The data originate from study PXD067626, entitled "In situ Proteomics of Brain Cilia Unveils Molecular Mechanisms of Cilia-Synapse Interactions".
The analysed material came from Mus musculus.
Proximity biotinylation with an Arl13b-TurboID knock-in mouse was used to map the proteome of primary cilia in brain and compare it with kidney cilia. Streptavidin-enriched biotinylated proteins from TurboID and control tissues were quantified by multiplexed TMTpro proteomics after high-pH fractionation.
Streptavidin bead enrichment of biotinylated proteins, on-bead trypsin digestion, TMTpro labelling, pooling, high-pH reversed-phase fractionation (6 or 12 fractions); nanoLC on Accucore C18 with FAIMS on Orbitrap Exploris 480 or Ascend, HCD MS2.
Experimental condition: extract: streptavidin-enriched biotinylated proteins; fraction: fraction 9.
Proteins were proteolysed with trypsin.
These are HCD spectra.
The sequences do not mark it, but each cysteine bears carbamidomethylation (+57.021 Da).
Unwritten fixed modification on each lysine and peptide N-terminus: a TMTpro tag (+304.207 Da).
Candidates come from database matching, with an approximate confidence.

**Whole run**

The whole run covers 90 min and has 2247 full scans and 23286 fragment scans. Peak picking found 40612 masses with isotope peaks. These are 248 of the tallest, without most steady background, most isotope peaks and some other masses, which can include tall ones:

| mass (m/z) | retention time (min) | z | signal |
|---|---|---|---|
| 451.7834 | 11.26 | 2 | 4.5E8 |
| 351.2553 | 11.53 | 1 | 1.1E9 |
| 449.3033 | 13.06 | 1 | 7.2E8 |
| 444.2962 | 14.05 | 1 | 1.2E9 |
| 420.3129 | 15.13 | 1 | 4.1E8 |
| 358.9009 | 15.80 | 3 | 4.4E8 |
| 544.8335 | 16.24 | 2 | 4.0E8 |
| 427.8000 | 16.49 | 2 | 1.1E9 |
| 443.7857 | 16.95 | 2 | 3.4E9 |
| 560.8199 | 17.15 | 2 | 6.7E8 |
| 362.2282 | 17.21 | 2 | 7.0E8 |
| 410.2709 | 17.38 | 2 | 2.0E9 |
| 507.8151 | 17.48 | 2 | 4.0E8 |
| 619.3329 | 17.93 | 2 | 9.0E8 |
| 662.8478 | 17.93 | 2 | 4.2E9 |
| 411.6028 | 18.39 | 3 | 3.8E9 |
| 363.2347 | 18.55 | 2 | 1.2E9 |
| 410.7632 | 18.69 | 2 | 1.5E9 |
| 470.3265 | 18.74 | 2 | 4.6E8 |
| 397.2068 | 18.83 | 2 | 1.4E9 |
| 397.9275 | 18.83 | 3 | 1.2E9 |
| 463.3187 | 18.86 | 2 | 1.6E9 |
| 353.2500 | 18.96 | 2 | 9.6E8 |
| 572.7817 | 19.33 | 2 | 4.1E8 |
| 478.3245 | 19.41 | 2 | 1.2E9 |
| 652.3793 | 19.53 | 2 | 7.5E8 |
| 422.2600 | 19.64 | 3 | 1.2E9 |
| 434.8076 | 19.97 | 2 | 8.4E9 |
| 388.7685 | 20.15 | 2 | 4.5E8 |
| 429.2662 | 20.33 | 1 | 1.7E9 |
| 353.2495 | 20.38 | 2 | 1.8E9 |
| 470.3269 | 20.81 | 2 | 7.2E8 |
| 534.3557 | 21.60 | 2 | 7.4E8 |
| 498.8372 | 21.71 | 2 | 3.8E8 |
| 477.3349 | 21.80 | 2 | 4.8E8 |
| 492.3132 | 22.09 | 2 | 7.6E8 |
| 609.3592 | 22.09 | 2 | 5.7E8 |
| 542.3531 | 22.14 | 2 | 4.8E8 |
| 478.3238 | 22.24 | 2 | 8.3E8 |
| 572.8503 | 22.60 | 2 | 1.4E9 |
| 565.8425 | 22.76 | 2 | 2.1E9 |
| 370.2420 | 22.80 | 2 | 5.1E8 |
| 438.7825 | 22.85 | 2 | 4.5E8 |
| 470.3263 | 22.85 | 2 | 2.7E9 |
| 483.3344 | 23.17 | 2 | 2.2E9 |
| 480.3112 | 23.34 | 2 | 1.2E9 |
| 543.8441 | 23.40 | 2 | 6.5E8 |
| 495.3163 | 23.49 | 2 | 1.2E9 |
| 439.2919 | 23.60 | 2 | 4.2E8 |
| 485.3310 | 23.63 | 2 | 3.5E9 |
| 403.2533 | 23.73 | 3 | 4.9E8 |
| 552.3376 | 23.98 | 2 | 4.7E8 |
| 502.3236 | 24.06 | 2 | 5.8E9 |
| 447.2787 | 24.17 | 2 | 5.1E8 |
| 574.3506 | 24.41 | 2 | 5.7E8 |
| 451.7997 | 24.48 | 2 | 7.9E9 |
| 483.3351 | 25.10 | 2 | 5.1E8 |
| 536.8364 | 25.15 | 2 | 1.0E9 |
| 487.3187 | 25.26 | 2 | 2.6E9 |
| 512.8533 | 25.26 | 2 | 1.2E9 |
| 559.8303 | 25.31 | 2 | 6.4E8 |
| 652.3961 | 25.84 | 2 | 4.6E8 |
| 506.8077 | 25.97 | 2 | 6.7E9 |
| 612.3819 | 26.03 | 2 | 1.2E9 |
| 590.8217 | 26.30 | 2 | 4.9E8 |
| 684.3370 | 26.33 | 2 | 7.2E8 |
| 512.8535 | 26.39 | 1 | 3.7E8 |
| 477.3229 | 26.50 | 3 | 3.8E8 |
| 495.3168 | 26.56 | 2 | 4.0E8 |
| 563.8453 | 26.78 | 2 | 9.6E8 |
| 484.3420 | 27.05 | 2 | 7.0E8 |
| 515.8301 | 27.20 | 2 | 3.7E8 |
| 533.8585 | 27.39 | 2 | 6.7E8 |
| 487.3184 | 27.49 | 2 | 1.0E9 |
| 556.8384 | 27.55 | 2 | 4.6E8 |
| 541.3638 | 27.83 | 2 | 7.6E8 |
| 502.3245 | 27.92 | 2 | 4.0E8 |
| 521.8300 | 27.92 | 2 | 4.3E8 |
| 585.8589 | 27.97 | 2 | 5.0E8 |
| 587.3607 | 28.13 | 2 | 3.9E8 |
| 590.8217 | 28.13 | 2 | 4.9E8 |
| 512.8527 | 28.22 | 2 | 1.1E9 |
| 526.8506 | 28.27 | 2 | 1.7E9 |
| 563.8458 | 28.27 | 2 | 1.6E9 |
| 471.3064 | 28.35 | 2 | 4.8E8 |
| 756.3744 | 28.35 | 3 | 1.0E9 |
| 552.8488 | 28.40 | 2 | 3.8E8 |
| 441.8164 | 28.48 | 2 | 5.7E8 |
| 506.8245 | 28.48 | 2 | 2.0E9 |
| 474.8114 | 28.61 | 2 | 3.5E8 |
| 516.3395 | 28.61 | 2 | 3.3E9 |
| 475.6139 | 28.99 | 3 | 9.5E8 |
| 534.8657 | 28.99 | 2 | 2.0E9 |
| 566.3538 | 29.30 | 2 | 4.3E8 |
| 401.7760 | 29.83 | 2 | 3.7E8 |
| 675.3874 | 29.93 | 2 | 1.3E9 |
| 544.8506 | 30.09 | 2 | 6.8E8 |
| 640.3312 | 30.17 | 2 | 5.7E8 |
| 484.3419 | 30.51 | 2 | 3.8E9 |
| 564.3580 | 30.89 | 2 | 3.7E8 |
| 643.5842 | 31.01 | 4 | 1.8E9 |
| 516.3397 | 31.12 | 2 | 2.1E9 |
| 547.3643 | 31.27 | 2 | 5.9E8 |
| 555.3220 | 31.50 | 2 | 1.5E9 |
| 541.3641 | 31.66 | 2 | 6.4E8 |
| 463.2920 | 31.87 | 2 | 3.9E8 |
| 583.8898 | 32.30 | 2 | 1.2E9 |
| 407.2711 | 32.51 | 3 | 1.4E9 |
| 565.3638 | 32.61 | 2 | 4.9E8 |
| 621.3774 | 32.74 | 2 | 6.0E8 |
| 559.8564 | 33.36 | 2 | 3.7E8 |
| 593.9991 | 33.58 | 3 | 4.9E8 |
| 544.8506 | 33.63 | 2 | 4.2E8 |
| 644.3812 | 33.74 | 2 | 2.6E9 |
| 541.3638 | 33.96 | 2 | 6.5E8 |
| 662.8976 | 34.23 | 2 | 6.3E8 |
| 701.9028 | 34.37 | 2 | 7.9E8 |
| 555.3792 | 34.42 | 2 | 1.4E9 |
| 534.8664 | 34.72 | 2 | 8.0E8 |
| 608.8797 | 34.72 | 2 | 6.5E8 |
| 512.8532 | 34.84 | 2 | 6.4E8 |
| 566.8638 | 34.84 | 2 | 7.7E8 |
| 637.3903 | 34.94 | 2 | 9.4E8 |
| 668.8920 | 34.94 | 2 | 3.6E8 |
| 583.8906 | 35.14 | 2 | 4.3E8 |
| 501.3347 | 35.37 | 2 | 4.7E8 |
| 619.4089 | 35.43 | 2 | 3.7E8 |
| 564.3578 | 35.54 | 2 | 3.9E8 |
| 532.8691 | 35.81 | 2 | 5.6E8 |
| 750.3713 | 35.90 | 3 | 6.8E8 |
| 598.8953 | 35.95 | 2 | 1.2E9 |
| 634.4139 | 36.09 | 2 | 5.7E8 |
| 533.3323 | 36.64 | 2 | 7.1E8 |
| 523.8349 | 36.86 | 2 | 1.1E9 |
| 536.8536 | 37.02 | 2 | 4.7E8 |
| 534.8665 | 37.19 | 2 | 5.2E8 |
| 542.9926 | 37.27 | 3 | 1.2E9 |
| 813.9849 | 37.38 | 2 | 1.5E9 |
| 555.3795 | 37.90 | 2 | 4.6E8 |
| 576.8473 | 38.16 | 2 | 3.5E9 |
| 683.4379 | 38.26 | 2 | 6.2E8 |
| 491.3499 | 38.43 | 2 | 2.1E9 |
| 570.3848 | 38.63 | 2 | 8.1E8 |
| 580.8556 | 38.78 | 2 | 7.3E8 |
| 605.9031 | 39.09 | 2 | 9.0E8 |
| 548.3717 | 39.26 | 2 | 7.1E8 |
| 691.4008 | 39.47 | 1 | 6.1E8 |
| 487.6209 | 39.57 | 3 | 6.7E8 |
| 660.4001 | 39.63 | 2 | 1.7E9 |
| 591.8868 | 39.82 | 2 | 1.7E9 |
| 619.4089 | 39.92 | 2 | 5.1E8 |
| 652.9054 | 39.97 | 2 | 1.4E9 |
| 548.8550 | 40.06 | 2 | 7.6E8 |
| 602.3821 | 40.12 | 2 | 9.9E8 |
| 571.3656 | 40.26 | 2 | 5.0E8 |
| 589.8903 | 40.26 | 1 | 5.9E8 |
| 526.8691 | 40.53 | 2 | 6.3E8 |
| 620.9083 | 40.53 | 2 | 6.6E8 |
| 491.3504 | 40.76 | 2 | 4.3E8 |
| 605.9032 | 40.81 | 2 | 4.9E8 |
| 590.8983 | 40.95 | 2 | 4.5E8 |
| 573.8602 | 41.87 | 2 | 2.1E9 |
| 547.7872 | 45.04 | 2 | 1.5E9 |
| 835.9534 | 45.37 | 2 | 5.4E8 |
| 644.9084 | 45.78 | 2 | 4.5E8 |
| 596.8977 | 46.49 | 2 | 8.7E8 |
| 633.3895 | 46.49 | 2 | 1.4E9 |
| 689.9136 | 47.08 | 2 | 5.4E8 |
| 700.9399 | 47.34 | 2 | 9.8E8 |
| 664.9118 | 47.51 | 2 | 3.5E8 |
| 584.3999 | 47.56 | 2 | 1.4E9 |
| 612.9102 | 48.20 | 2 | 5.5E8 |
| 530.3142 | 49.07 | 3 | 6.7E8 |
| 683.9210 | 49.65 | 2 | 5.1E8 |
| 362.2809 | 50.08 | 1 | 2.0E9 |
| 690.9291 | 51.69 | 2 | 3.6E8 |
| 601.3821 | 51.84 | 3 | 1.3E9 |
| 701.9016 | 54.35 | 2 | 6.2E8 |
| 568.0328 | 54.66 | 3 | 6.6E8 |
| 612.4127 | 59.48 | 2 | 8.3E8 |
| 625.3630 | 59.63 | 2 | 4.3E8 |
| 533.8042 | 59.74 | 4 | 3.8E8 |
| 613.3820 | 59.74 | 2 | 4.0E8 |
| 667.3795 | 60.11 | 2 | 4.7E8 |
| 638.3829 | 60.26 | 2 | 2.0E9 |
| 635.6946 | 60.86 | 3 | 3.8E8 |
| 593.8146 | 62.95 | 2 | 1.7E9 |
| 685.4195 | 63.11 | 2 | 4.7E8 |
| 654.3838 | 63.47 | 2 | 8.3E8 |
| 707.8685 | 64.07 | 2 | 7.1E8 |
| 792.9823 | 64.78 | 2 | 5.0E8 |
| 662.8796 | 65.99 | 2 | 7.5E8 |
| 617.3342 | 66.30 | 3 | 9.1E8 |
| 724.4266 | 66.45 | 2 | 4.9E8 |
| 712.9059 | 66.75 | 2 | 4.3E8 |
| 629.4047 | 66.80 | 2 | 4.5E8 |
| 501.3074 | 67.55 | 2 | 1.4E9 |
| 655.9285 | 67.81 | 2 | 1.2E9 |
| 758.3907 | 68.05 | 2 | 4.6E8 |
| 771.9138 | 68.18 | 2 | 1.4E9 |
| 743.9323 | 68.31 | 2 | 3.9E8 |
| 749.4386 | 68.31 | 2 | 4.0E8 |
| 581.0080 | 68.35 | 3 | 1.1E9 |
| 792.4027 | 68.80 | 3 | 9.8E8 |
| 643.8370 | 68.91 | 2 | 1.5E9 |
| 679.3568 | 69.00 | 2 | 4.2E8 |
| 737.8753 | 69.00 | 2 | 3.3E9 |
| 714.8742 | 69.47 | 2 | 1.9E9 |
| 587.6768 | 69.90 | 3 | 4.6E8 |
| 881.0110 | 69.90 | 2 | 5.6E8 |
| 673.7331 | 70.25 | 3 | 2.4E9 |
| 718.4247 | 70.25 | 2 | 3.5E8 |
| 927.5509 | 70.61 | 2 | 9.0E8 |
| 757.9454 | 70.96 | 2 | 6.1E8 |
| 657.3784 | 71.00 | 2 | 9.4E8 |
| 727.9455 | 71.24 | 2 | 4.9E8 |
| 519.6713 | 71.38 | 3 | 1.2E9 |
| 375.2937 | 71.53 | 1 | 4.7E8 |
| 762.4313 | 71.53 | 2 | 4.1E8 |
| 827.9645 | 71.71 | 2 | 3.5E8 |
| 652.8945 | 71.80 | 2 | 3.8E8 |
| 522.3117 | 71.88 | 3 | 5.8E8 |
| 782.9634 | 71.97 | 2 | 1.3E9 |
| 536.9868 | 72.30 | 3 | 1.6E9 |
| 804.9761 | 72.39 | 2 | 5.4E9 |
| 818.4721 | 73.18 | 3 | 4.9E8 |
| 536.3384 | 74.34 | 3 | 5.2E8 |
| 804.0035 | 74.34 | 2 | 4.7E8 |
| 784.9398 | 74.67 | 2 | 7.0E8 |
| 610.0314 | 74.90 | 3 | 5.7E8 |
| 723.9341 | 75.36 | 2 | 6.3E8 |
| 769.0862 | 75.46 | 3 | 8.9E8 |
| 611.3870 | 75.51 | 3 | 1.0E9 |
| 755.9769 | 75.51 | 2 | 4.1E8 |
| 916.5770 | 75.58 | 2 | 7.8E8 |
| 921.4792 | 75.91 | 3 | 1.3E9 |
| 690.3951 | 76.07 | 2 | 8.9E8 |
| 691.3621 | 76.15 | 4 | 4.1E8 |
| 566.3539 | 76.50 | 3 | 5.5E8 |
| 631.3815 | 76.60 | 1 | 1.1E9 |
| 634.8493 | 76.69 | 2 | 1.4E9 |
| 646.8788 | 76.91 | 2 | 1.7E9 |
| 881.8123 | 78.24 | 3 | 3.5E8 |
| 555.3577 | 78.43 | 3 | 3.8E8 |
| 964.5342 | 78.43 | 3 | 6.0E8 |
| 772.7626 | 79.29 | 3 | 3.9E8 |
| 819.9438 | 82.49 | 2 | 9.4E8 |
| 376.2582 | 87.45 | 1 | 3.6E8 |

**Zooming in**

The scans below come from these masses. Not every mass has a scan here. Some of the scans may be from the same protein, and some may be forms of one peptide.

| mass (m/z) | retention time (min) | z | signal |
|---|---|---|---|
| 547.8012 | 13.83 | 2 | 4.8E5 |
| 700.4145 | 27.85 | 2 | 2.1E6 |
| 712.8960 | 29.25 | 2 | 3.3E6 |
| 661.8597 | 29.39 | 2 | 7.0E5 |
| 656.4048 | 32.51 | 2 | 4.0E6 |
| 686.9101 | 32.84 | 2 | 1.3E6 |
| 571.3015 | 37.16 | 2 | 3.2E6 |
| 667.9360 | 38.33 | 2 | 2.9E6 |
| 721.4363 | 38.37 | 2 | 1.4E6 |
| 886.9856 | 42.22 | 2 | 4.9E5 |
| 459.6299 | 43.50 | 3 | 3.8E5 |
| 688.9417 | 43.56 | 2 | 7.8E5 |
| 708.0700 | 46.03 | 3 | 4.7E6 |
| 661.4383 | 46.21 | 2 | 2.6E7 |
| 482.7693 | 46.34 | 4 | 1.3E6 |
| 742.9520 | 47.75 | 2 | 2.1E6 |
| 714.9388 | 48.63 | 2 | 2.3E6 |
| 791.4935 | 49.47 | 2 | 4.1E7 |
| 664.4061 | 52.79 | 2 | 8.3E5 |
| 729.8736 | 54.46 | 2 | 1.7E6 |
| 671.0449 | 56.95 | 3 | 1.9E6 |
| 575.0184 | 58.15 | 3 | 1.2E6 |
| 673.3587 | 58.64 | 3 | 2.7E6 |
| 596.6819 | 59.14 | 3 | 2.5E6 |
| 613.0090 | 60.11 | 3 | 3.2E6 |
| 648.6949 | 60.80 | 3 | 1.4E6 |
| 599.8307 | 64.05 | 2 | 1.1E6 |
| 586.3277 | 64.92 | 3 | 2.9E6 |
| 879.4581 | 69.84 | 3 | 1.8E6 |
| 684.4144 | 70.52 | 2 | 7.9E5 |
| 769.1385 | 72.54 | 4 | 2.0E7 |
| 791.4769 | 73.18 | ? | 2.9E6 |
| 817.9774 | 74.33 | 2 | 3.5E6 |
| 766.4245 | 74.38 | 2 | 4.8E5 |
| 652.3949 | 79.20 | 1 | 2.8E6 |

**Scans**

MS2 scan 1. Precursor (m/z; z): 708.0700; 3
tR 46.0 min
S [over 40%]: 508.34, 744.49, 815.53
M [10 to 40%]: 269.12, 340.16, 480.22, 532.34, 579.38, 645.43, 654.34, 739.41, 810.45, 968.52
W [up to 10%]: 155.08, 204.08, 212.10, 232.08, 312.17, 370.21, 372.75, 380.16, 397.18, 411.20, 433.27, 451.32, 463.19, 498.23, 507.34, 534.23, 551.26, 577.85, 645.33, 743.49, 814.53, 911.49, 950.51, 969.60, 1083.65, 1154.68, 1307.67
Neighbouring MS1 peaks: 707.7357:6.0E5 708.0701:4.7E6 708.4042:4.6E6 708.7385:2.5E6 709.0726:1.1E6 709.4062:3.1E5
Rank 1: QVLVAPGNAGTACAGK
Assignment confidence: 99%
Source protein: Trifunctional purine biosynthetic protein adenosine-3 (Gart, Q64737)
Identified fragments: 155.08 is int(PG), 204.08 is int(AC-CO), 232.08 is int(AC), 269.12 is int(PGN), 340.16 is int(APGN), 370.21 is y4++, 397.18 is int(PGNAG), 433.27 is b1, 451.32 is y1, 498.23 is int(PGNAGT), 508.34 is y2, 532.34 is b2, 579.38 is y3, 645.33 is y11-H2O++, 645.43 is b3, 654.34 is y11++, 739.41 is y4, 744.49 is b4, 810.45 is y5, 815.53 is b5, 911.49 is y6, 950.51 is y7-H2O, 968.52 is y7, 969.60 is b7, 1083.65 is b8, 1154.68 is b9, 1307.67 is y11

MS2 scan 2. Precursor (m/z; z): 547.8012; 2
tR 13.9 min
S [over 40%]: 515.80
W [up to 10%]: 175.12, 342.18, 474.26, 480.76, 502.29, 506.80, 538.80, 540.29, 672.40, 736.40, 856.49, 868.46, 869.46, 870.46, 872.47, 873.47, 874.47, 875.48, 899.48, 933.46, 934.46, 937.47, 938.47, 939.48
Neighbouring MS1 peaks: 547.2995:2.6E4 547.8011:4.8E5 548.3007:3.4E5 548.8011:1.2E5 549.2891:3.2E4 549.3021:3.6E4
Rank 1: M(+15.99)LGNPSR
Assignment confidence: 90%
Source protein: Peptidyl-prolyl cis-trans isomerase FKBP8 (Fkbp8, O35465)
Identified fragments: 175.12 is y1, 342.18 is y3-NH3, 515.80 is precursor-CH4SO++, 538.80 is precursor-H2O++, 672.40 is b4-CH4SO, 736.40 is b4

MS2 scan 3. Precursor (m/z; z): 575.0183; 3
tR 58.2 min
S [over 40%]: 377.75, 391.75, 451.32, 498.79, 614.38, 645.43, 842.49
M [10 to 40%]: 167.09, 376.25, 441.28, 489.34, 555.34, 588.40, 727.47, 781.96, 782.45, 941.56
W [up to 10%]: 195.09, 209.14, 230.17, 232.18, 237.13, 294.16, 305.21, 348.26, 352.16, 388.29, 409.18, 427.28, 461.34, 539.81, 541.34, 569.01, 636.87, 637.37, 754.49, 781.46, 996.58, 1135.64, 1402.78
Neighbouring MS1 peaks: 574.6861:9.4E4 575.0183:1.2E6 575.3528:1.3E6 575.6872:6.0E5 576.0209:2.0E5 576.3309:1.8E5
Rank 1: AIVGHVDLYK
Assignment confidence: 99%
Source protein: Brain mitochondrial carrier protein 1 (Slc25a14, Q9Z2B2)
Identified fragments: 167.09 is int(GH-CO), 195.09 is int(GH), 209.14 is int(HV-CO), 237.13 is int(HV), 294.16 is int(VGH), 305.21 is intact tag, 348.26 is a1, 352.16 is int(HVD), 376.25 is b1, 391.75 is b5++, 409.18 is int(GHVD), 441.28 is b6++, 451.32 is y1, 461.34 is a2, 489.34 is b2, 498.79 is b7++, 539.81 is y6++, 555.34 is b8++, 569.01 is precursor-H2O+++, 588.40 is b3, 614.38 is y2, 636.87 is b9++, 637.37 is b9++ isotope, 645.43 is b4, 727.47 is y3, 842.49 is y4, 941.56 is y5, 996.58 is b7, 1135.64 is y7

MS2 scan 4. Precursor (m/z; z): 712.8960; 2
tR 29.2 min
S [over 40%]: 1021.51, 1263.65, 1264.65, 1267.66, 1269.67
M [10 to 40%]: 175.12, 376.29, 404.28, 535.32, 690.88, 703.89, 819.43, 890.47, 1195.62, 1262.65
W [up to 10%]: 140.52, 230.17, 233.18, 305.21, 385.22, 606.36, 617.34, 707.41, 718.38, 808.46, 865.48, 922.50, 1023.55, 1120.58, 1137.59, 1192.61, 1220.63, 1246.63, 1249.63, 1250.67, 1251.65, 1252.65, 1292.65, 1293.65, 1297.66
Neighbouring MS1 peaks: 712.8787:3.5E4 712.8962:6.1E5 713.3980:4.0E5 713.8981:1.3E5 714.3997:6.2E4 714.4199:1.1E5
Rank 1: VMATTGGTNLR
Assignment confidence: 99%
Source protein: Probable ATP-dependent RNA helicase DDX6 (Ddx6, P54823)
Identified fragments: 175.12 is y1, 305.21 is intact tag, 376.29 is a1, 385.22 is y3-NH3, 404.28 is b1, 535.32 is b2, 606.36 is b3, 617.34 is y6, 703.89 is precursor-H2O++, 707.41 is b4, 718.38 is y7, 808.46 is b5, 819.43 is y8, 865.48 is b6, 890.47 is y9, 922.50 is b7, 1021.51 is y10, 1023.55 is b8, 1137.59 is b9, 1250.67 is b10

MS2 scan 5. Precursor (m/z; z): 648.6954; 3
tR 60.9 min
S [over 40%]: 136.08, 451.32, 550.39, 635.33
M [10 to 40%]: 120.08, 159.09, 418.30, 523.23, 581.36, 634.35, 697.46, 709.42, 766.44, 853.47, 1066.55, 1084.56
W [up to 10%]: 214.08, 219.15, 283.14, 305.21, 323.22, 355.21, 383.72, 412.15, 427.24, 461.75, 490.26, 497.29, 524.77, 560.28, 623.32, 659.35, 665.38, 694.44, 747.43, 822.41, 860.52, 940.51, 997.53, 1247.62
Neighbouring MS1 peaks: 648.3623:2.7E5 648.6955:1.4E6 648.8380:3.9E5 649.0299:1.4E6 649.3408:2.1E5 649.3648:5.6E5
Rank 1: IYQGSSGSYFVK
Assignment confidence: 99%
Source protein: Phosphatidylinositol 4-kinase type 2-alpha (Pi4k2a, Q2TBE6)
Identified fragments: 120.08 is imm(F), 136.08 is imm(Y), 305.21 is intact tag, 418.30 is b1, 451.32 is y1, 550.39 is y2, 581.36 is b2, 697.46 is y3, 709.42 is b3, 766.44 is b4, 853.47 is b5, 860.52 is y4, 940.51 is b6, 997.53 is b7, 1066.55 is b8-H2O, 1084.56 is b8, 1247.62 is b9

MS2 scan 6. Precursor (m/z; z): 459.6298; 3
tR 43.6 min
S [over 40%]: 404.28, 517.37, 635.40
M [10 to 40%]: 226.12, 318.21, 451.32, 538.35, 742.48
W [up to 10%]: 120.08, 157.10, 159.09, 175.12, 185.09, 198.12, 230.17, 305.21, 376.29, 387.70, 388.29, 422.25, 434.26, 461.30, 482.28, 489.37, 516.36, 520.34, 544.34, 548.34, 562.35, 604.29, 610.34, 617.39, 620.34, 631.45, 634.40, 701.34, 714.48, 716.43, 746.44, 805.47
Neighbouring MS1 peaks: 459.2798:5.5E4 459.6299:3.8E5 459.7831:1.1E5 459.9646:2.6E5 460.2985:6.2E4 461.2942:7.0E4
Rank 1: VLPQPSK
Assignment confidence: 95%
Source protein: Bridge-like lipid transfer protein family member 3B (Bltp3b, A2RSJ4)
Identified fragments: 157.10 is int(PS-CO), 185.09 is int(PS), 198.12 is int(PQ-CO), 226.12 is int(PQ), 305.21 is intact tag, 318.21 is y3++, 376.29 is a1, 404.28 is b1, 422.25 is y5-NH3++, 451.32 is y1, 489.37 is a2, 517.37 is b2, 520.34 is y2-H2O, 538.35 is y2, 617.39 is y3-H2O, 635.40 is y3, 714.48 is a4, 742.48 is b4, 746.44 is y4-NH3

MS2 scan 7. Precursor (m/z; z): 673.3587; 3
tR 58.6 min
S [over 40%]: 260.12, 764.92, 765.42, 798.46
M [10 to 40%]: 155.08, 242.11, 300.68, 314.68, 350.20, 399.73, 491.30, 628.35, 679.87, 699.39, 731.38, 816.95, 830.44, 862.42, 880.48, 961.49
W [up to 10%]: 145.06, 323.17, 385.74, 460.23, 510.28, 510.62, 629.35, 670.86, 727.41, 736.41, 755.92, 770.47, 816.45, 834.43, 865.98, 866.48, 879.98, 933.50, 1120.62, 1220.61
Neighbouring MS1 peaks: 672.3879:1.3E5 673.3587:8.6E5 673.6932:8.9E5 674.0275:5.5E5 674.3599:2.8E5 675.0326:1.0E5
Rank 1: WHAVPPQHTLGMVPGS
Assignment confidence: 99%
Source protein: Chondroitin sulfate proteoglycan 5 (Cspg5, Q71M36)
Identified fragments: 145.06 is y2-H2O, 155.08 is int(PG), 242.11 is y3-H2O, 260.12 is y3, 314.68 is b2++, 323.17 is int(PPQ), 350.20 is b3++, 399.73 is b4++, 460.23 is int(PPQH), 491.30 is b1, 628.35 is b2, 629.35 is b8++, 670.86 is b9-H2O++, 679.87 is b9++, 699.39 is b3, 727.41 is b10-H2O++, 736.41 is b10++, 755.92 is b11-H2O++, 764.92 is b11++, 765.42 is b11++ isotope, 770.47 is a4, 798.46 is b4, 830.44 is b12++, 879.98 is b13++, 880.48 is b13++ isotope, 1120.62 is b7, 1220.61 is y12

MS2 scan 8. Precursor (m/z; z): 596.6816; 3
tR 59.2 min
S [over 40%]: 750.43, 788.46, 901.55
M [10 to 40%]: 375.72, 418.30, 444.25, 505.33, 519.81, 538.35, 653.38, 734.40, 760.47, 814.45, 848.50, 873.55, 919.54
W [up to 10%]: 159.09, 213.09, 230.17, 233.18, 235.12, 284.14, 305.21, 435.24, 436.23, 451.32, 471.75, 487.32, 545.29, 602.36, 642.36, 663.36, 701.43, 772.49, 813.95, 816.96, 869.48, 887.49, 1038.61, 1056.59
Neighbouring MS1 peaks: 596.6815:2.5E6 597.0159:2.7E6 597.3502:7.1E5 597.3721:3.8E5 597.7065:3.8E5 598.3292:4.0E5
Rank 1: LSPWIHPDSK
Assignment confidence: 99%
Source protein: Protein arginine N-methyltransferase 5 (Prmt5, Q8CIG8)
Identified fragments: 159.09 is imm(W), 213.09 is int(PD), 235.12 is int(HP), 284.14 is int(PW), 305.21 is intact tag, 375.72 is y4++, 418.30 is b1, 435.24 is y5-H2O++, 444.25 is y5++, 451.32 is y1, 487.32 is b2-H2O, 505.33 is b2, 519.81 is b6++, 538.35 is y2, 642.36 is y8++, 653.38 is y3, 750.43 is y4, 760.47 is a4, 788.46 is b4, 869.48 is y5-H2O, 873.55 is a5, 887.49 is y5, 901.55 is b5, 1038.61 is b6
Likely interfering peptide: EQTAHAFVNVLTR, 3+, precursor 597.33. Ions: 663.36 is b3, 701.43 is y6, 734.40 is b4, 848.50 is y7, 919.54 is y8, 1056.59 is y9

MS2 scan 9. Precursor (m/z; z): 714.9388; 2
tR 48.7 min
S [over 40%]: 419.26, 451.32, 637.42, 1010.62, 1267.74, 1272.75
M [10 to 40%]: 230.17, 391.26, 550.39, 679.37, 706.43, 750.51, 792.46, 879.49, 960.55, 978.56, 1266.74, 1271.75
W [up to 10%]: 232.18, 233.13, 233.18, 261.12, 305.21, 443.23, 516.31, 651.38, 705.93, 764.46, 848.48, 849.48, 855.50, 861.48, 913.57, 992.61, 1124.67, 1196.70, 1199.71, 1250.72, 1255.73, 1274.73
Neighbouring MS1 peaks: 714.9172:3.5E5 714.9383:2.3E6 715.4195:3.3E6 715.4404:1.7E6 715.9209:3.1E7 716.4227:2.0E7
Rank 1: NPYLSVK
Assignment confidence: 99%
Source protein: Small ribosomal subunit protein mS31 (Mrps31, Q61733)
Identified fragments: 233.13 is int(PY-CO), 261.12 is int(PY), 305.21 is intact tag, 391.26 is a1, 419.26 is b1, 451.32 is y1, 516.31 is b2, 550.39 is y2, 637.42 is y3, 651.38 is a3, 679.37 is b3, 705.93 is precursor-H2O++, 706.43 is precursor-NH3++, 750.51 is y4, 764.46 is a4, 792.46 is b4, 861.48 is b5-H2O, 879.49 is b5, 913.57 is y5, 960.55 is b6-H2O, 978.56 is b6, 992.61 is y6-H2O, 1010.62 is y6

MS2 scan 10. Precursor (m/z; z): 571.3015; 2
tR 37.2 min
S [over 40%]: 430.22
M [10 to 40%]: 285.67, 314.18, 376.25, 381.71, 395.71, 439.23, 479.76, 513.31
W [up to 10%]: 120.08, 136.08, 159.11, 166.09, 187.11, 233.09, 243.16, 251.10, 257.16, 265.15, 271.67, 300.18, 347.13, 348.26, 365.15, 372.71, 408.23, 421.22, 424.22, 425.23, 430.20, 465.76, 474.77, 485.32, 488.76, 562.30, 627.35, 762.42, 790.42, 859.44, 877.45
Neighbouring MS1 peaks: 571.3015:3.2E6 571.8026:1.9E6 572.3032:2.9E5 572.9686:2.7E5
Rank 1: AHGGYSVF
Assignment confidence: 99%
Source protein: ATP synthase F(1) complex catalytic subunit beta, mitochondrial (Atp5f1b, P56480)
Identified fragments: 120.08 is imm(F), 136.08 is imm(Y), 159.11 is int(SV-CO), 166.09 is y1, 187.11 is int(SV), 233.09 is int(YS-H2O), 251.10 is int(YS), 265.15 is y2, 314.18 is b4++, 348.26 is a1, 365.15 is int(GGYS), 376.25 is b1, 395.71 is b5++, 430.22 is b6-H2O++, 439.23 is b6++, 479.76 is b7-H2O++, 485.32 is a2, 488.76 is b7++, 513.31 is b2, 562.30 is precursor-H2O++, 627.35 is b4, 762.42 is a5, 790.42 is b5, 859.44 is b6-H2O, 877.45 is b6

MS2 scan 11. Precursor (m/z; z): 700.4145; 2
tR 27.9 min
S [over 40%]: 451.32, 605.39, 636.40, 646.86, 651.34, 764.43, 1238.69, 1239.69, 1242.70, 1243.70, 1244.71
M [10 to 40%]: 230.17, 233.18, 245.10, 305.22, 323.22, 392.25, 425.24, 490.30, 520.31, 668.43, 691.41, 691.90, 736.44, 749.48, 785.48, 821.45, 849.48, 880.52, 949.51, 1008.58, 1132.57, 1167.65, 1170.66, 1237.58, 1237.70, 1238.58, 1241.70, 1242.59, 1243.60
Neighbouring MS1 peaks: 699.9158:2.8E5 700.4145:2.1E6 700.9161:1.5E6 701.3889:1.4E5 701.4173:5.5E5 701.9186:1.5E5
Rank 1: NTMLANK
Assignment confidence: 80%
Source protein: GDNF family receptor alpha-2 (Gfra2, O08842), if the peptide is right
Identified fragments: 305.22 is intact tag, 451.32 is y1, 520.31 is b2, 636.40 is y3, 651.34 is b3, 691.41 is precursor-H2O++, 691.90 is precursor-NH3++, 736.44 is a4, 749.48 is y4, 764.43 is b4, 880.52 is y5, 949.51 is b6

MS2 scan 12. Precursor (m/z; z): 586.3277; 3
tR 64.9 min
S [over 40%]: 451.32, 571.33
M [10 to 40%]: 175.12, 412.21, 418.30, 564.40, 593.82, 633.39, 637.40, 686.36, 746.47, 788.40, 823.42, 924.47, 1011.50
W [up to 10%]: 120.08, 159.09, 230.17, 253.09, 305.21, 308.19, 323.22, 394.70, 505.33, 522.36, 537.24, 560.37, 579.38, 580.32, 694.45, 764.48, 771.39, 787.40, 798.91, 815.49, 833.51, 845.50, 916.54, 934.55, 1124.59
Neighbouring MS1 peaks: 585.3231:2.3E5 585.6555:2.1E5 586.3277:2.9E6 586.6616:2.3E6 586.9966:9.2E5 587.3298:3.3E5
Rank 1: LSQLSTHDPLWR
Assignment confidence: 99%
Source protein: F-box only protein 3 (Fbxo3, Q9DC63)
Identified fragments: 159.09 is imm(W), 175.12 is y1, 253.09 is int(HD), 305.21 is intact tag, 412.21 is y6++, 418.30 is b1, 505.33 is b2, 571.33 is y4, 580.32 is precursor-H2O+++, 593.82 is b8++, 633.39 is b3, 686.36 is y5, 746.47 is b4, 815.49 is b5-H2O, 823.42 is y6, 833.51 is b5, 916.54 is b6-H2O, 924.47 is y7, 934.55 is b6, 1011.50 is y8, 1124.59 is y9

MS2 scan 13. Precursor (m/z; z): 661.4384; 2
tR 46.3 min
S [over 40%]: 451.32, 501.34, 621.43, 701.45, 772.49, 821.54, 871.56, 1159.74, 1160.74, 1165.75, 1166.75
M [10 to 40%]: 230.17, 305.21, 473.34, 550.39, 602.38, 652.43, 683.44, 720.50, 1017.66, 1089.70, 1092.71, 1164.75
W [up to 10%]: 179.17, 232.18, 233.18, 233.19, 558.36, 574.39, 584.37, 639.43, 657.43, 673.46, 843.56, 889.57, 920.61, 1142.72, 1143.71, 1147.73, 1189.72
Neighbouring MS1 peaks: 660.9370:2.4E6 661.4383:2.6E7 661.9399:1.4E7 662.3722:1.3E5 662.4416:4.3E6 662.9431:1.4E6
Rank 1: PVTVAVK
Assignment confidence: 99%
Source protein: Fibroblast growth factor receptor 3 (Fgfr3, Q61851)
Identified fragments: 305.21 is intact tag, 451.32 is y1, 473.34 is a2, 501.34 is b2, 550.39 is y2, 574.39 is a3, 584.37 is b3-H2O, 602.38 is b3, 621.43 is y3, 652.43 is precursor-H2O++, 673.46 is a4, 683.44 is b4-H2O, 701.45 is b4, 720.50 is y4, 772.49 is b5, 821.54 is y5, 843.56 is a6, 871.56 is b6, 920.61 is y6

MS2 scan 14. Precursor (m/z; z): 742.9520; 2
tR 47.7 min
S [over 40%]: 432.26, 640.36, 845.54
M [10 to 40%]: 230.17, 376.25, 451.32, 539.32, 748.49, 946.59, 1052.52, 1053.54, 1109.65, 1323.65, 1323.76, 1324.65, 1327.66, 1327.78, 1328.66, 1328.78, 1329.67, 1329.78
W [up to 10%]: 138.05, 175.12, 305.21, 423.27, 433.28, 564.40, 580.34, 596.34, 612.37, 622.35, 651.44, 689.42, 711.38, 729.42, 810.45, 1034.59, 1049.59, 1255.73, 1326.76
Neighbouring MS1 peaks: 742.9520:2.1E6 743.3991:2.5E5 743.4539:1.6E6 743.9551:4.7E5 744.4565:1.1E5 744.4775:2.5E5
Rank 1: AYTPPSLK
Assignment confidence: 99%
Source protein: Protein phosphatase 1 regulatory subunit 1B (Ppp1r1b, Q60829)
Identified fragments: 305.21 is intact tag, 376.25 is b1, 423.27 is y5++, 451.32 is y1, 539.32 is b2, 564.40 is y2, 612.37 is a3, 622.35 is b3-H2O, 640.36 is b3, 651.44 is y3, 748.49 is y4, 845.54 is y5, 946.59 is y6, 1034.59 is b7, 1109.65 is y7

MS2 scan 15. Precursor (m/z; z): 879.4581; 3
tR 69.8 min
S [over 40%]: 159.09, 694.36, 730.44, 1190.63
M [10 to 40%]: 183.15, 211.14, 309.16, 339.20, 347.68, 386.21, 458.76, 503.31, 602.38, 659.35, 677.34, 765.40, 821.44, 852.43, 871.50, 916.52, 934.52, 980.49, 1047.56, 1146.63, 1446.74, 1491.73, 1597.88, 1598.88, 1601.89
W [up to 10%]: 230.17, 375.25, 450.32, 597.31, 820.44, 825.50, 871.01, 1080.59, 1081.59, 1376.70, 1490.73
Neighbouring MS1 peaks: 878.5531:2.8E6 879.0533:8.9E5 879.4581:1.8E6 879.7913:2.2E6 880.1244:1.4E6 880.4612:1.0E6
Rank 1: PTVQWMVNGEPLQSAPPNPNR
Assignment confidence: 99%
Source protein: Neurofascin (Nfasc, Q810U3)
Identified fragments: 159.09 is imm(W), 183.15 is int(PL-CO), 211.14 is int(PL), 309.16 is int(PPN), 339.20 is int(PLQ), 347.68 is y6++, 386.21 is y3, 503.31 is b2, 597.31 is y5, 602.38 is b3, 677.34 is y6-NH3, 694.36 is y6, 730.44 is b4, 765.40 is y7, 852.43 is y8, 916.52 is b5, 980.49 is y9, 1047.56 is b6, 1146.63 is b7, 1190.63 is y11, 1376.70 is y13, 1446.74 is b10, 1490.73 is y14, 1491.73 is y14 isotope

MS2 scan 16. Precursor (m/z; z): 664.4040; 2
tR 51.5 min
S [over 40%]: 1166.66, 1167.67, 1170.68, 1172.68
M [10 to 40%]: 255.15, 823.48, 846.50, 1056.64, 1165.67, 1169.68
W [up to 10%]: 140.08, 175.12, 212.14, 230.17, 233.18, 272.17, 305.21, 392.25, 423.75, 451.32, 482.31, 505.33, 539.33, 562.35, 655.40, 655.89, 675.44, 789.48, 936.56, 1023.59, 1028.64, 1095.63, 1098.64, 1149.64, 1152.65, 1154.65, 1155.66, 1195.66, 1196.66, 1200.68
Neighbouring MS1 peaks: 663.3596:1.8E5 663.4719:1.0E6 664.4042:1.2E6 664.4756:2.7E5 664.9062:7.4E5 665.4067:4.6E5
Rank 1: SIGLNGPLPR
Assignment confidence: 99%
Source protein: Mitoguardin 2 (Miga2, Q8BK03)
Identified fragments: 175.12 is y1, 255.15 is y2-NH3, 272.17 is y2, 305.21 is intact tag, 392.25 is b1, 482.31 is y4, 505.33 is b2, 539.33 is y5, 562.35 is b3, 655.40 is precursor-H2O++, 655.89 is precursor-NH3++, 675.44 is b4, 789.48 is b5, 823.48 is y8, 846.50 is b6, 936.56 is y9, 1028.64 is a8, 1056.64 is b8

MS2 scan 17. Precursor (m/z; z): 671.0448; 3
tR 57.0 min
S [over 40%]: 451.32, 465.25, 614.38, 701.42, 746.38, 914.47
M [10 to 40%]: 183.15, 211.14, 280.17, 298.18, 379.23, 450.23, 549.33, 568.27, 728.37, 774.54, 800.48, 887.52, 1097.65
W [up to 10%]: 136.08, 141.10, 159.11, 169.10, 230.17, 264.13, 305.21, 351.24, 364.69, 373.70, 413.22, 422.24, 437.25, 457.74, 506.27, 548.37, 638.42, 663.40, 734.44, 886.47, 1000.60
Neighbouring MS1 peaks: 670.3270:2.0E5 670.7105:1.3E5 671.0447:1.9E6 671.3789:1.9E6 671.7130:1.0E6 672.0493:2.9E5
Rank 1: CPPSPAPLSVSYK
Assignment confidence: 99%
Source protein: Bridge-like lipid transfer protein family member 3B (Bltp3b, A2RSJ4)
Identified fragments: 136.08 is imm(Y), 141.10 is int(PA-CO), 169.10 is int(PA), 183.15 is int(PL-CO), 211.14 is int(PL), 280.17 is int(PLS-H2O), 298.18 is int(PLS), 305.21 is intact tag, 379.23 is int(PAPL), 437.25 is a1, 450.23 is int(PPSPA), 451.32 is y1, 465.25 is b1, 549.33 is y7++, 614.38 is y2, 701.42 is y3, 728.37 is b4-H2O, 746.38 is b4, 800.48 is y4, 886.47 is a6, 887.52 is y5, 914.47 is b6, 1000.60 is y6, 1097.65 is y7

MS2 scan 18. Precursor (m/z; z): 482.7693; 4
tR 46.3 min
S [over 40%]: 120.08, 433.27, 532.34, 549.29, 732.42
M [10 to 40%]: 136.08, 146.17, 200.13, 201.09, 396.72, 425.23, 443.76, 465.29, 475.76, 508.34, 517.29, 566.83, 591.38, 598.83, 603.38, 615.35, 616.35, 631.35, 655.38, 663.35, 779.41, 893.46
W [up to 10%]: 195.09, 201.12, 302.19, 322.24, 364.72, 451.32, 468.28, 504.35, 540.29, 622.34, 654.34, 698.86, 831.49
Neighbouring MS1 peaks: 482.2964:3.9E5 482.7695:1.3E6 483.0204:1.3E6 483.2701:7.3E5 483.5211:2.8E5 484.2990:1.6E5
Rank 1: QVAEVFTGHM(+15.99)GK
Assignment confidence: 99%
Source protein: ATP synthase F(1) complex catalytic subunit beta, mitochondrial (Atp5f1b, P56480)
Identified fragments: 120.08 is imm(F), 195.09 is int(GH), 201.09 is int(AE), 364.72 is y4-CH4SO++, 396.72 is y4++, 425.23 is y5++, 433.27 is b1, 443.76 is y6-CH4SO++, 451.32 is y1, 475.76 is y6++, 504.35 is a2, 508.34 is y2, 517.29 is y7-CH4SO++, 532.34 is b2, 540.29 is y7-H2O++, 549.29 is y7++, 566.83 is y8-CH4SO++, 591.38 is y3-CH4SO, 598.83 is y8++, 603.38 is b3, 631.35 is y9-CH4SO++, 654.34 is y9-H2O++, 655.38 is y3, 663.35 is y9++, 698.86 is y10++, 732.42 is b4, 831.49 is b5

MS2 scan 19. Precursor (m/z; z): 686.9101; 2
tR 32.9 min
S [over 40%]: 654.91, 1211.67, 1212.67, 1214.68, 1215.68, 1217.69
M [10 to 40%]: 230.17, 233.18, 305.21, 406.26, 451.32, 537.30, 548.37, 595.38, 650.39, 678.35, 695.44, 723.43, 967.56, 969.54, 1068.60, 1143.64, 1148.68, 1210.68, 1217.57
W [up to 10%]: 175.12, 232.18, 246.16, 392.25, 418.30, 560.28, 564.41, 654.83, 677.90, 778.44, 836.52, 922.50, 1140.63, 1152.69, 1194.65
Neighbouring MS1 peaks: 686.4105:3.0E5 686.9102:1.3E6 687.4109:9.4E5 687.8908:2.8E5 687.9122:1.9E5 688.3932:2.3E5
Rank 1: TMIGAGSK
Assignment confidence: 99%
Source protein: Serine/threonine-protein kinase PAK 1 (Pak1, O88643)
Identified fragments: 305.21 is intact tag, 406.26 is b1, 451.32 is y1, 537.30 is b2, 595.38 is y3, 650.39 is b3, 677.90 is precursor-H2O++, 723.43 is y5, 778.44 is b5, 836.52 is y6, 922.50 is b7, 967.56 is y7

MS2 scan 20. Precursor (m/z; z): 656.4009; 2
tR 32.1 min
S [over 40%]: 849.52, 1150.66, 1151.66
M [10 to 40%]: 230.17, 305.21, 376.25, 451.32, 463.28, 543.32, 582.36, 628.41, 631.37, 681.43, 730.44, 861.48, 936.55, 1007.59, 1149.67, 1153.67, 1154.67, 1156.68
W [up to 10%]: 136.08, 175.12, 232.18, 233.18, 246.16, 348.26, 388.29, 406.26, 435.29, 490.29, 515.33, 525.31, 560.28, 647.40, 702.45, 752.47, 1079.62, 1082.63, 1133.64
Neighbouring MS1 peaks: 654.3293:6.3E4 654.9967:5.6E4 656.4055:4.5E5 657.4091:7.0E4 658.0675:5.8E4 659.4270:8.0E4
Rank 1: ASPAVMK
Assignment confidence: 99%
Source protein: Exocyst complex component 2 (Exoc2, Q9D4H1)
Identified fragments: 305.21 is intact tag, 348.26 is a1, 376.25 is b1, 435.29 is a2, 451.32 is y1, 463.28 is b2, 582.36 is y2, 631.37 is b4, 647.40 is precursor-H2O++, 681.43 is y3, 702.45 is a5, 730.44 is b5, 752.47 is y4, 849.52 is y5, 861.48 is b6, 936.55 is y6

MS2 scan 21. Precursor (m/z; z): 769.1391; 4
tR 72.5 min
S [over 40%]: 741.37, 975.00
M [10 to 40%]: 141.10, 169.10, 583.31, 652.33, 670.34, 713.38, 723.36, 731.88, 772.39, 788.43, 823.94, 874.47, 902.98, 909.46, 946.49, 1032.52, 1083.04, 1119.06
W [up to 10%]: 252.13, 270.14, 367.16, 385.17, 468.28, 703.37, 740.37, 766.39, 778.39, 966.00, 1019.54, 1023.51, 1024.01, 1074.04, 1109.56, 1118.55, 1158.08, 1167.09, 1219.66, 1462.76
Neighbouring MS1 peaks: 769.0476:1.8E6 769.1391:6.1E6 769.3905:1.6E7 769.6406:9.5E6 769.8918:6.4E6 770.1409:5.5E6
Rank 1: none found

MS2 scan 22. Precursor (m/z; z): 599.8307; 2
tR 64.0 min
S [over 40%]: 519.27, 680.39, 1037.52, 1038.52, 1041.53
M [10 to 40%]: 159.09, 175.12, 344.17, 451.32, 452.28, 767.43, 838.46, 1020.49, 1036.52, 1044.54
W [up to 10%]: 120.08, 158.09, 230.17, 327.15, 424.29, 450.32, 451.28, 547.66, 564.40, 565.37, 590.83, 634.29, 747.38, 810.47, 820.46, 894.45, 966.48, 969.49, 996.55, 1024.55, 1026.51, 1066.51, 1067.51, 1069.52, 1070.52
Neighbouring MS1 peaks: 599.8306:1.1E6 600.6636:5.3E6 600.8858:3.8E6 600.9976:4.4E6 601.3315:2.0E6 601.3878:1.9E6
Rank 1: FLDSAWR
Assignment confidence: 99%
Source protein: Phosphofurin acidic cluster sorting protein 1 (Pacs1, Q8K212)
Identified fragments: 120.08 is imm(F), 158.09 is y1-NH3, 159.09 is imm(W), 175.12 is y1, 344.17 is y2-NH3, 424.29 is a1, 452.28 is b1, 519.27 is y4, 565.37 is b2, 590.83 is precursor-H2O++, 634.29 is y5, 680.39 is b3, 747.38 is y6, 767.43 is b4, 810.47 is a5, 820.46 is b5-H2O, 838.46 is b5, 996.55 is a6, 1024.55 is b6

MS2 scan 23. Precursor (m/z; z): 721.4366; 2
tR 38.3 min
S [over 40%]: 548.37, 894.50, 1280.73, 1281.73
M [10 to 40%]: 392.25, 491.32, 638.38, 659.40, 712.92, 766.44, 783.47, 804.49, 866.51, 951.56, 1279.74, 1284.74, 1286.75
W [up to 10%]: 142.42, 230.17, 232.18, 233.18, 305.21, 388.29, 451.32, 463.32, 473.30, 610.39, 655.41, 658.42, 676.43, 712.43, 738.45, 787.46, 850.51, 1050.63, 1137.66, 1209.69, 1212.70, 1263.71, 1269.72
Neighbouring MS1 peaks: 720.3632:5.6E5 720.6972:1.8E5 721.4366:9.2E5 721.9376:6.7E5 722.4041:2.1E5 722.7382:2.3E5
Rank 1: SVFQQPK
Assignment confidence: 99%
Source protein: Exocyst complex component 2 (Exoc2, Q9D4H1)
Identified fragments: 305.21 is intact tag, 392.25 is b1, 451.32 is y1, 463.32 is a2, 473.30 is b2-H2O, 491.32 is b2, 548.37 is y2, 610.39 is a3, 638.38 is b3, 658.42 is y3-H2O, 659.40 is y3-NH3, 676.43 is y3, 712.43 is precursor-H2O++, 712.92 is precursor-NH3++, 738.45 is a4, 766.44 is b4, 787.46 is y4-NH3, 804.49 is y4, 866.51 is a5, 894.50 is b5, 951.56 is y5, 1050.63 is y6

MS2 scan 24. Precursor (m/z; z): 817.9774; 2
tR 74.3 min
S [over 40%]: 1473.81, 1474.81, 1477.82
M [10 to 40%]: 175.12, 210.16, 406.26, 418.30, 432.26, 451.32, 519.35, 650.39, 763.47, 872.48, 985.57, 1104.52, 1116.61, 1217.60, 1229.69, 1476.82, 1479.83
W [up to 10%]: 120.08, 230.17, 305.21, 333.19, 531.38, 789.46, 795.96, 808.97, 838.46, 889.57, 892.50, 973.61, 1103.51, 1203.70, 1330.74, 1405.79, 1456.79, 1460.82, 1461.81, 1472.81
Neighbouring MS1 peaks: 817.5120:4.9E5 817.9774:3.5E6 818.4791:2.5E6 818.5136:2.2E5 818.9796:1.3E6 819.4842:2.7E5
Rank 1: TLMLPLTEGSLR
Assignment confidence: 99%
Source protein: Mitoguardin 2 (Miga2, Q8BK03)
Identified fragments: 175.12 is y1, 305.21 is intact tag, 406.26 is b1, 432.26 is y4, 519.35 is b2, 650.39 is b3, 763.47 is b4, 808.97 is precursor-H2O++, 872.48 is y8, 973.61 is b6, 985.57 is y9, 1116.61 is y10, 1203.70 is b8, 1229.69 is y11

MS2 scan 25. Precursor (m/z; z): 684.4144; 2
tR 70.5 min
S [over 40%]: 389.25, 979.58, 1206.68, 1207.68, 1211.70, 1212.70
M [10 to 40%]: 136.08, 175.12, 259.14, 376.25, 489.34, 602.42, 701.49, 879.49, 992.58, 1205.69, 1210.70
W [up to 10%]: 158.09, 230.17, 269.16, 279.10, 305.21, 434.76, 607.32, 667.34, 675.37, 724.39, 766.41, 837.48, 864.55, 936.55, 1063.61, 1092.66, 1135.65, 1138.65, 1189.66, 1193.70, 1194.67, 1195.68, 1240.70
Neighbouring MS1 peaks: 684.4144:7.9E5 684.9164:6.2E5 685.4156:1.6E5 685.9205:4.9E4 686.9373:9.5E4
Rank 1: ALLVYDITR
Assignment confidence: 99%
Source protein: Ras-related protein Rab-2A (Rab2a, P53994) (or a close relative)
Identified fragments: 136.08 is imm(Y), 158.09 is y1-NH3, 175.12 is y1, 259.14 is y2-NH3, 279.10 is int(YD), 305.21 is intact tag, 376.25 is b1, 389.25 is y3, 489.34 is b2, 602.42 is b3, 667.34 is y5, 701.49 is b4, 766.41 is y6, 864.55 is b5, 879.49 is y7, 979.58 is b6, 992.58 is y8, 1092.66 is b7, 1193.70 is b8

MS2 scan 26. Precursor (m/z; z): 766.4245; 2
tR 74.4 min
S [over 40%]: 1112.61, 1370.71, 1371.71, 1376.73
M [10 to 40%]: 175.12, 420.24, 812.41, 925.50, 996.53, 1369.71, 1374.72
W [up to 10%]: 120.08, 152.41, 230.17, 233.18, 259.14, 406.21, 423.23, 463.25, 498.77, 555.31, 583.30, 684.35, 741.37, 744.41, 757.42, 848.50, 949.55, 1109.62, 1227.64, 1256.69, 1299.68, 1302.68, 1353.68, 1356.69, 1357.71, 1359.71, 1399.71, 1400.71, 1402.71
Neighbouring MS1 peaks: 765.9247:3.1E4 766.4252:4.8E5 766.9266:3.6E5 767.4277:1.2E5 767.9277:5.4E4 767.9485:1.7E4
Rank 1: DYTGALALFTR
Assignment confidence: 99%
Source protein: 40-kDa huntingtin-associated protein (F8a1, Q00558)
Identified fragments: 120.08 is imm(F), 175.12 is y1, 259.14 is y2-NH3, 406.21 is y3-NH3, 420.24 is b1, 423.23 is y3, 555.31 is a2, 583.30 is b2, 684.35 is b3, 741.37 is b4, 757.42 is precursor-H2O++, 812.41 is b5, 848.50 is y8, 925.50 is b6, 949.55 is y9, 996.53 is b7, 1109.62 is b8, 1112.61 is y10, 1256.69 is b9

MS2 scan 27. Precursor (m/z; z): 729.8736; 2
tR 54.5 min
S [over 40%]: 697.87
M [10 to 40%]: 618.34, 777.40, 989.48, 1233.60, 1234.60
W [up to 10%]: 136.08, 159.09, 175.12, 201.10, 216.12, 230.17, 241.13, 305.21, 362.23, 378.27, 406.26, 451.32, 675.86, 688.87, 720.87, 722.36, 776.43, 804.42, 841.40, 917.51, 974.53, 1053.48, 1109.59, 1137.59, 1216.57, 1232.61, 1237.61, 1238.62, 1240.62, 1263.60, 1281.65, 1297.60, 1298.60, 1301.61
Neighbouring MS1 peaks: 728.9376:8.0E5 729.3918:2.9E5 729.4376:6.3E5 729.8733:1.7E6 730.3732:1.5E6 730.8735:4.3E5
Rank 1: TPDWLGYM(+15.99)R
Assignment confidence: 99%
Source protein: Phosphofurin acidic cluster sorting protein 1 (Pacs1, Q8K212) (or a close relative)
Identified fragments: 136.08 is imm(Y), 159.09 is imm(W), 175.12 is y1, 305.21 is intact tag, 378.27 is a1, 406.26 is b1, 618.34 is b3, 697.87 is precursor-CH4SO++, 720.87 is precursor-H2O++, 776.43 is a4, 777.40 is y6-CH4SO, 804.42 is b4, 841.40 is y6, 917.51 is b5, 974.53 is b6, 989.48 is y8-CH4SO, 1053.48 is y8, 1109.59 is a7, 1137.59 is b7

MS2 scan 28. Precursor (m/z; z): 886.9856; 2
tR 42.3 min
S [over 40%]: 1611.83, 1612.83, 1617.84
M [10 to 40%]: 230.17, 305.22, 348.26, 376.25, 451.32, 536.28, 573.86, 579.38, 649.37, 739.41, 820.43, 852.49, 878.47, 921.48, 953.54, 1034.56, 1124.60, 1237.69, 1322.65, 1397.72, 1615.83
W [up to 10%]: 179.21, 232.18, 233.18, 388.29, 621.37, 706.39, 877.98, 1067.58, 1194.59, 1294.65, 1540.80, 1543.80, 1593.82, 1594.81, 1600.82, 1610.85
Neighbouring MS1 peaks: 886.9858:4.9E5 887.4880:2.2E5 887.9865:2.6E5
Rank 1: ACIGNTLCQK
Assignment confidence: 99%
Source protein: Ubiquitin-like modifier-activating enzyme 6 (Uba6, Q8C7R4)
Identified fragments: 305.22 is intact tag, 348.26 is a1, 376.25 is b1, 451.32 is y1, 536.28 is b2, 579.38 is y2, 621.37 is a3, 649.37 is b3, 706.39 is b4, 739.41 is y3, 820.43 is b5, 852.49 is y4, 877.98 is precursor-H2O++, 878.47 is precursor-NH3++, 921.48 is b6, 953.54 is y5, 1034.56 is b7, 1067.58 is y6, 1124.60 is y7, 1194.59 is b8, 1237.69 is y8, 1294.65 is a9, 1322.65 is b9, 1397.72 is y9

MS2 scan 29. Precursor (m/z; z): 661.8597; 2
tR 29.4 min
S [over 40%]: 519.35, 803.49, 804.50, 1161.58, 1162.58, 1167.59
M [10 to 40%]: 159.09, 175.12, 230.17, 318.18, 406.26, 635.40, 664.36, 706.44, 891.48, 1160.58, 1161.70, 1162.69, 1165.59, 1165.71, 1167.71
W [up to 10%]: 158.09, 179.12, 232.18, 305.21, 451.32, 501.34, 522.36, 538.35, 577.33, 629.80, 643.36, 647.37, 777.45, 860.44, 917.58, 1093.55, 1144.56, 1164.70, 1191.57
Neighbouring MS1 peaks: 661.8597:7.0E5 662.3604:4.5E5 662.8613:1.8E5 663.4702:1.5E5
Rank 1: SANSINWAR
Assignment confidence: 90%
Source protein: Threonine synthase-like 1 (Thnsl1, Q8BH55)
Identified fragments: 158.09 is y1-NH3, 159.09 is imm(W), 175.12 is y1, 305.21 is intact tag, 577.33 is b3, 664.36 is b4, 777.45 is b5, 860.44 is y7, 891.48 is b6

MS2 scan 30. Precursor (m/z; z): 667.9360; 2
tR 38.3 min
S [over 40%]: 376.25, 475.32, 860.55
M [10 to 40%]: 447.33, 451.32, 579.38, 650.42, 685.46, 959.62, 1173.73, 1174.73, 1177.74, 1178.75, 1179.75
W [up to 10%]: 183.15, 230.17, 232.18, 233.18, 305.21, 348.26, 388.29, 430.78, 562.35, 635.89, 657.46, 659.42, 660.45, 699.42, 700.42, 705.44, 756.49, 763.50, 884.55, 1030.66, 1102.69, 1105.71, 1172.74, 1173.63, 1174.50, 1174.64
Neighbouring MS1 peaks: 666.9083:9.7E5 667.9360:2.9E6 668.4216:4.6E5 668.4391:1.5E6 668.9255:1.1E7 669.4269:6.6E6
Rank 1: AVPIAQK
Assignment confidence: 99%
Source protein: Diablo IAP-binding mitochondrial protein (Diablo, Q9JIQ3) (or a close relative)
Identified fragments: 305.21 is intact tag, 348.26 is a1, 376.25 is b1, 430.78 is y5++, 447.33 is a2, 451.32 is y1, 475.32 is b2, 562.35 is y2-NH3, 579.38 is y2, 650.42 is y3, 657.46 is a4, 659.42 is precursor-NH3++, 685.46 is b4, 756.49 is b5, 763.50 is y4, 860.55 is y5, 884.55 is b6, 959.62 is y6

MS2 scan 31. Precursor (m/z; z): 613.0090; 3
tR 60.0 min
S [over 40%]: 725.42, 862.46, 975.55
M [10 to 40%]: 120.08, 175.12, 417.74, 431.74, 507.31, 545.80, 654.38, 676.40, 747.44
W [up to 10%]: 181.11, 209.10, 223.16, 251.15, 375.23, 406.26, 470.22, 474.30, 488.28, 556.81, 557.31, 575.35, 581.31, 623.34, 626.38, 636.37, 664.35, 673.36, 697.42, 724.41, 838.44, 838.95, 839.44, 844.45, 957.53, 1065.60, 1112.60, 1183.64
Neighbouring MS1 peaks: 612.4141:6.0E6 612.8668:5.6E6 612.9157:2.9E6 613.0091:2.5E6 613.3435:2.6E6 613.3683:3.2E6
Rank 1: TTFAHLDATTVLSR
Assignment confidence: 99%
Source protein: ATP synthase F(1) complex catalytic subunit beta, mitochondrial (Atp5f1b, P56480)
Identified fragments: 120.08 is imm(F), 175.12 is y1, 181.11 is int(AH-CO), 209.10 is int(AH), 223.16 is int(HL-CO), 251.15 is int(HL), 375.23 is y3, 406.26 is b1, 431.74 is b5++, 474.30 is y4, 488.28 is b6++, 507.31 is b2, 545.80 is b7++, 556.81 is y10++, 557.31 is y10++ isotope, 575.35 is y5, 581.31 is b8++, 626.38 is a3, 636.37 is b3-H2O, 654.38 is b3, 673.36 is b10-H2O++, 676.40 is y6, 697.42 is a4, 725.42 is b4, 747.44 is y7, 1112.60 is y10, 1183.64 is y11

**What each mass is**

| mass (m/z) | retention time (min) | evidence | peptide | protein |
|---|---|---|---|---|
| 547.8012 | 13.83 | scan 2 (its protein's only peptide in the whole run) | M(+15.99)LGNPSR | Fkbp8 (rests on one peptide) |
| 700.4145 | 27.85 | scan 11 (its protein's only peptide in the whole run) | NTMLANK (uncertain) | Gfra2, if the peptide is right (rests on one peptide) |
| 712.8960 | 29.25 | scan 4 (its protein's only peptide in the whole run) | VMATTGGTNLR | Ddx6 (rests on one peptide) |
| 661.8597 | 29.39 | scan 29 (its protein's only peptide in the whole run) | SANSINWAR | Thnsl1 (rests on one peptide) |
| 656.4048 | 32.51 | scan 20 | ASPAVMK | Exoc2 |
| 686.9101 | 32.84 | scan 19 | TMIGAGSK | Pak1 |
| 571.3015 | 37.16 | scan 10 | AHGGYSVF | Atp5f1b |
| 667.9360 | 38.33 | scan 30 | AVPIAQK | Diablo (or a close relative) |
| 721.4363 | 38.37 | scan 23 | SVFQQPK | Exoc2 |
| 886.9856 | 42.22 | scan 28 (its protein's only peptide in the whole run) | ACIGNTLCQK | Uba6 (rests on one peptide) |
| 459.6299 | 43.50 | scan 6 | VLPQPSK | Bltp3b |
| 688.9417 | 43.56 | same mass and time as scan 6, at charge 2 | VLPQPSK | Bltp3b |
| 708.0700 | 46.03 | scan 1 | QVLVAPGNAGTACAGK | Gart |
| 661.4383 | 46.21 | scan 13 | PVTVAVK | Fgfr3 |
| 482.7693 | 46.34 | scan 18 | QVAEVFTGHM(+15.99)GK | Atp5f1b |
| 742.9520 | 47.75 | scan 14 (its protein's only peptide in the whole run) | AYTPPSLK | Ppp1r1b (rests on one peptide) |
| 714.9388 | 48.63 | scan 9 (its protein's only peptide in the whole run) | NPYLSVK | Mrps31 (rests on one peptide) |
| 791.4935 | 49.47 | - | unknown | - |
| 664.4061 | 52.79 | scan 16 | SIGLNGPLPR | Miga2 |
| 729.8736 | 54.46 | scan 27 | TPDWLGYM(+15.99)R | Pacs1 (or a close relative) |
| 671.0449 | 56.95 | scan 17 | CPPSPAPLSVSYK | Bltp3b |
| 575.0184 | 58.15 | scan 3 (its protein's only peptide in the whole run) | AIVGHVDLYK | Slc25a14 (rests on one peptide) |
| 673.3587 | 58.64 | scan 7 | WHAVPPQHTLGMVPGS | Cspg5 |
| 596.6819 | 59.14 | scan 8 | LSPWIHPDSK | Prmt5 |
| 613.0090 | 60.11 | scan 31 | TTFAHLDATTVLSR | Atp5f1b |
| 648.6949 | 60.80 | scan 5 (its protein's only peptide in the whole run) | IYQGSSGSYFVK | Pi4k2a (rests on one peptide) |
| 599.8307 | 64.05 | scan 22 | FLDSAWR | Pacs1 |
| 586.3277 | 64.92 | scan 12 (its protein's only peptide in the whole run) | LSQLSTHDPLWR | Fbxo3 (rests on one peptide) |
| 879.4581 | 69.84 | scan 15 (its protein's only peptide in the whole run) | PTVQWMVNGEPLQSAPPNPNR | Nfasc (rests on one peptide) |
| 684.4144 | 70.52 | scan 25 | ALLVYDITR | Rab2a (or a close relative) |
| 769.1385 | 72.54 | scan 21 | unknown | - |
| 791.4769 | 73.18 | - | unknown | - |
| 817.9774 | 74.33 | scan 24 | TLMLPLTEGSLR | Miga2 |
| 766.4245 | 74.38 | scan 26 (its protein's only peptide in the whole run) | DYTGALALFTR | F8a1 (rests on one peptide) |
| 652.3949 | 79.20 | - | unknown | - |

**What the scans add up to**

- Scans 6 and 17: 2 peptides of Bridge-like lipid transfer protein family member 3B (Bltp3b, A2RSJ4). These scans cover residues 444-450 and 1089-1101 of its 1457 residues.
- Scans 10, 18 and 31: 3 peptides of ATP synthase F(1) complex catalytic subunit beta, mitochondrial (Atp5f1b, P56480). These scans cover residues 226-233, 374-387 and 469-480 of its 529 residues.
- Scans 16 and 24: 2 peptides of Mitoguardin 2 (Miga2, Q8BK03). These scans cover residues 267-278 and 575-584 of its 593 residues.
- Scans 20 and 23: 2 peptides of Exocyst complex component 2 (Exoc2, Q9D4H1). These scans cover residues 644-650 and 917-923 of its 924 residues.
- Scans 22 and 27: 2 peptides of Phosphofurin acidic cluster sorting protein 1 (Pacs1, Q8K212). These scans cover residues 648-656 and 682-688 of its 961 residues. 1 of the peptides could also come from a close relative.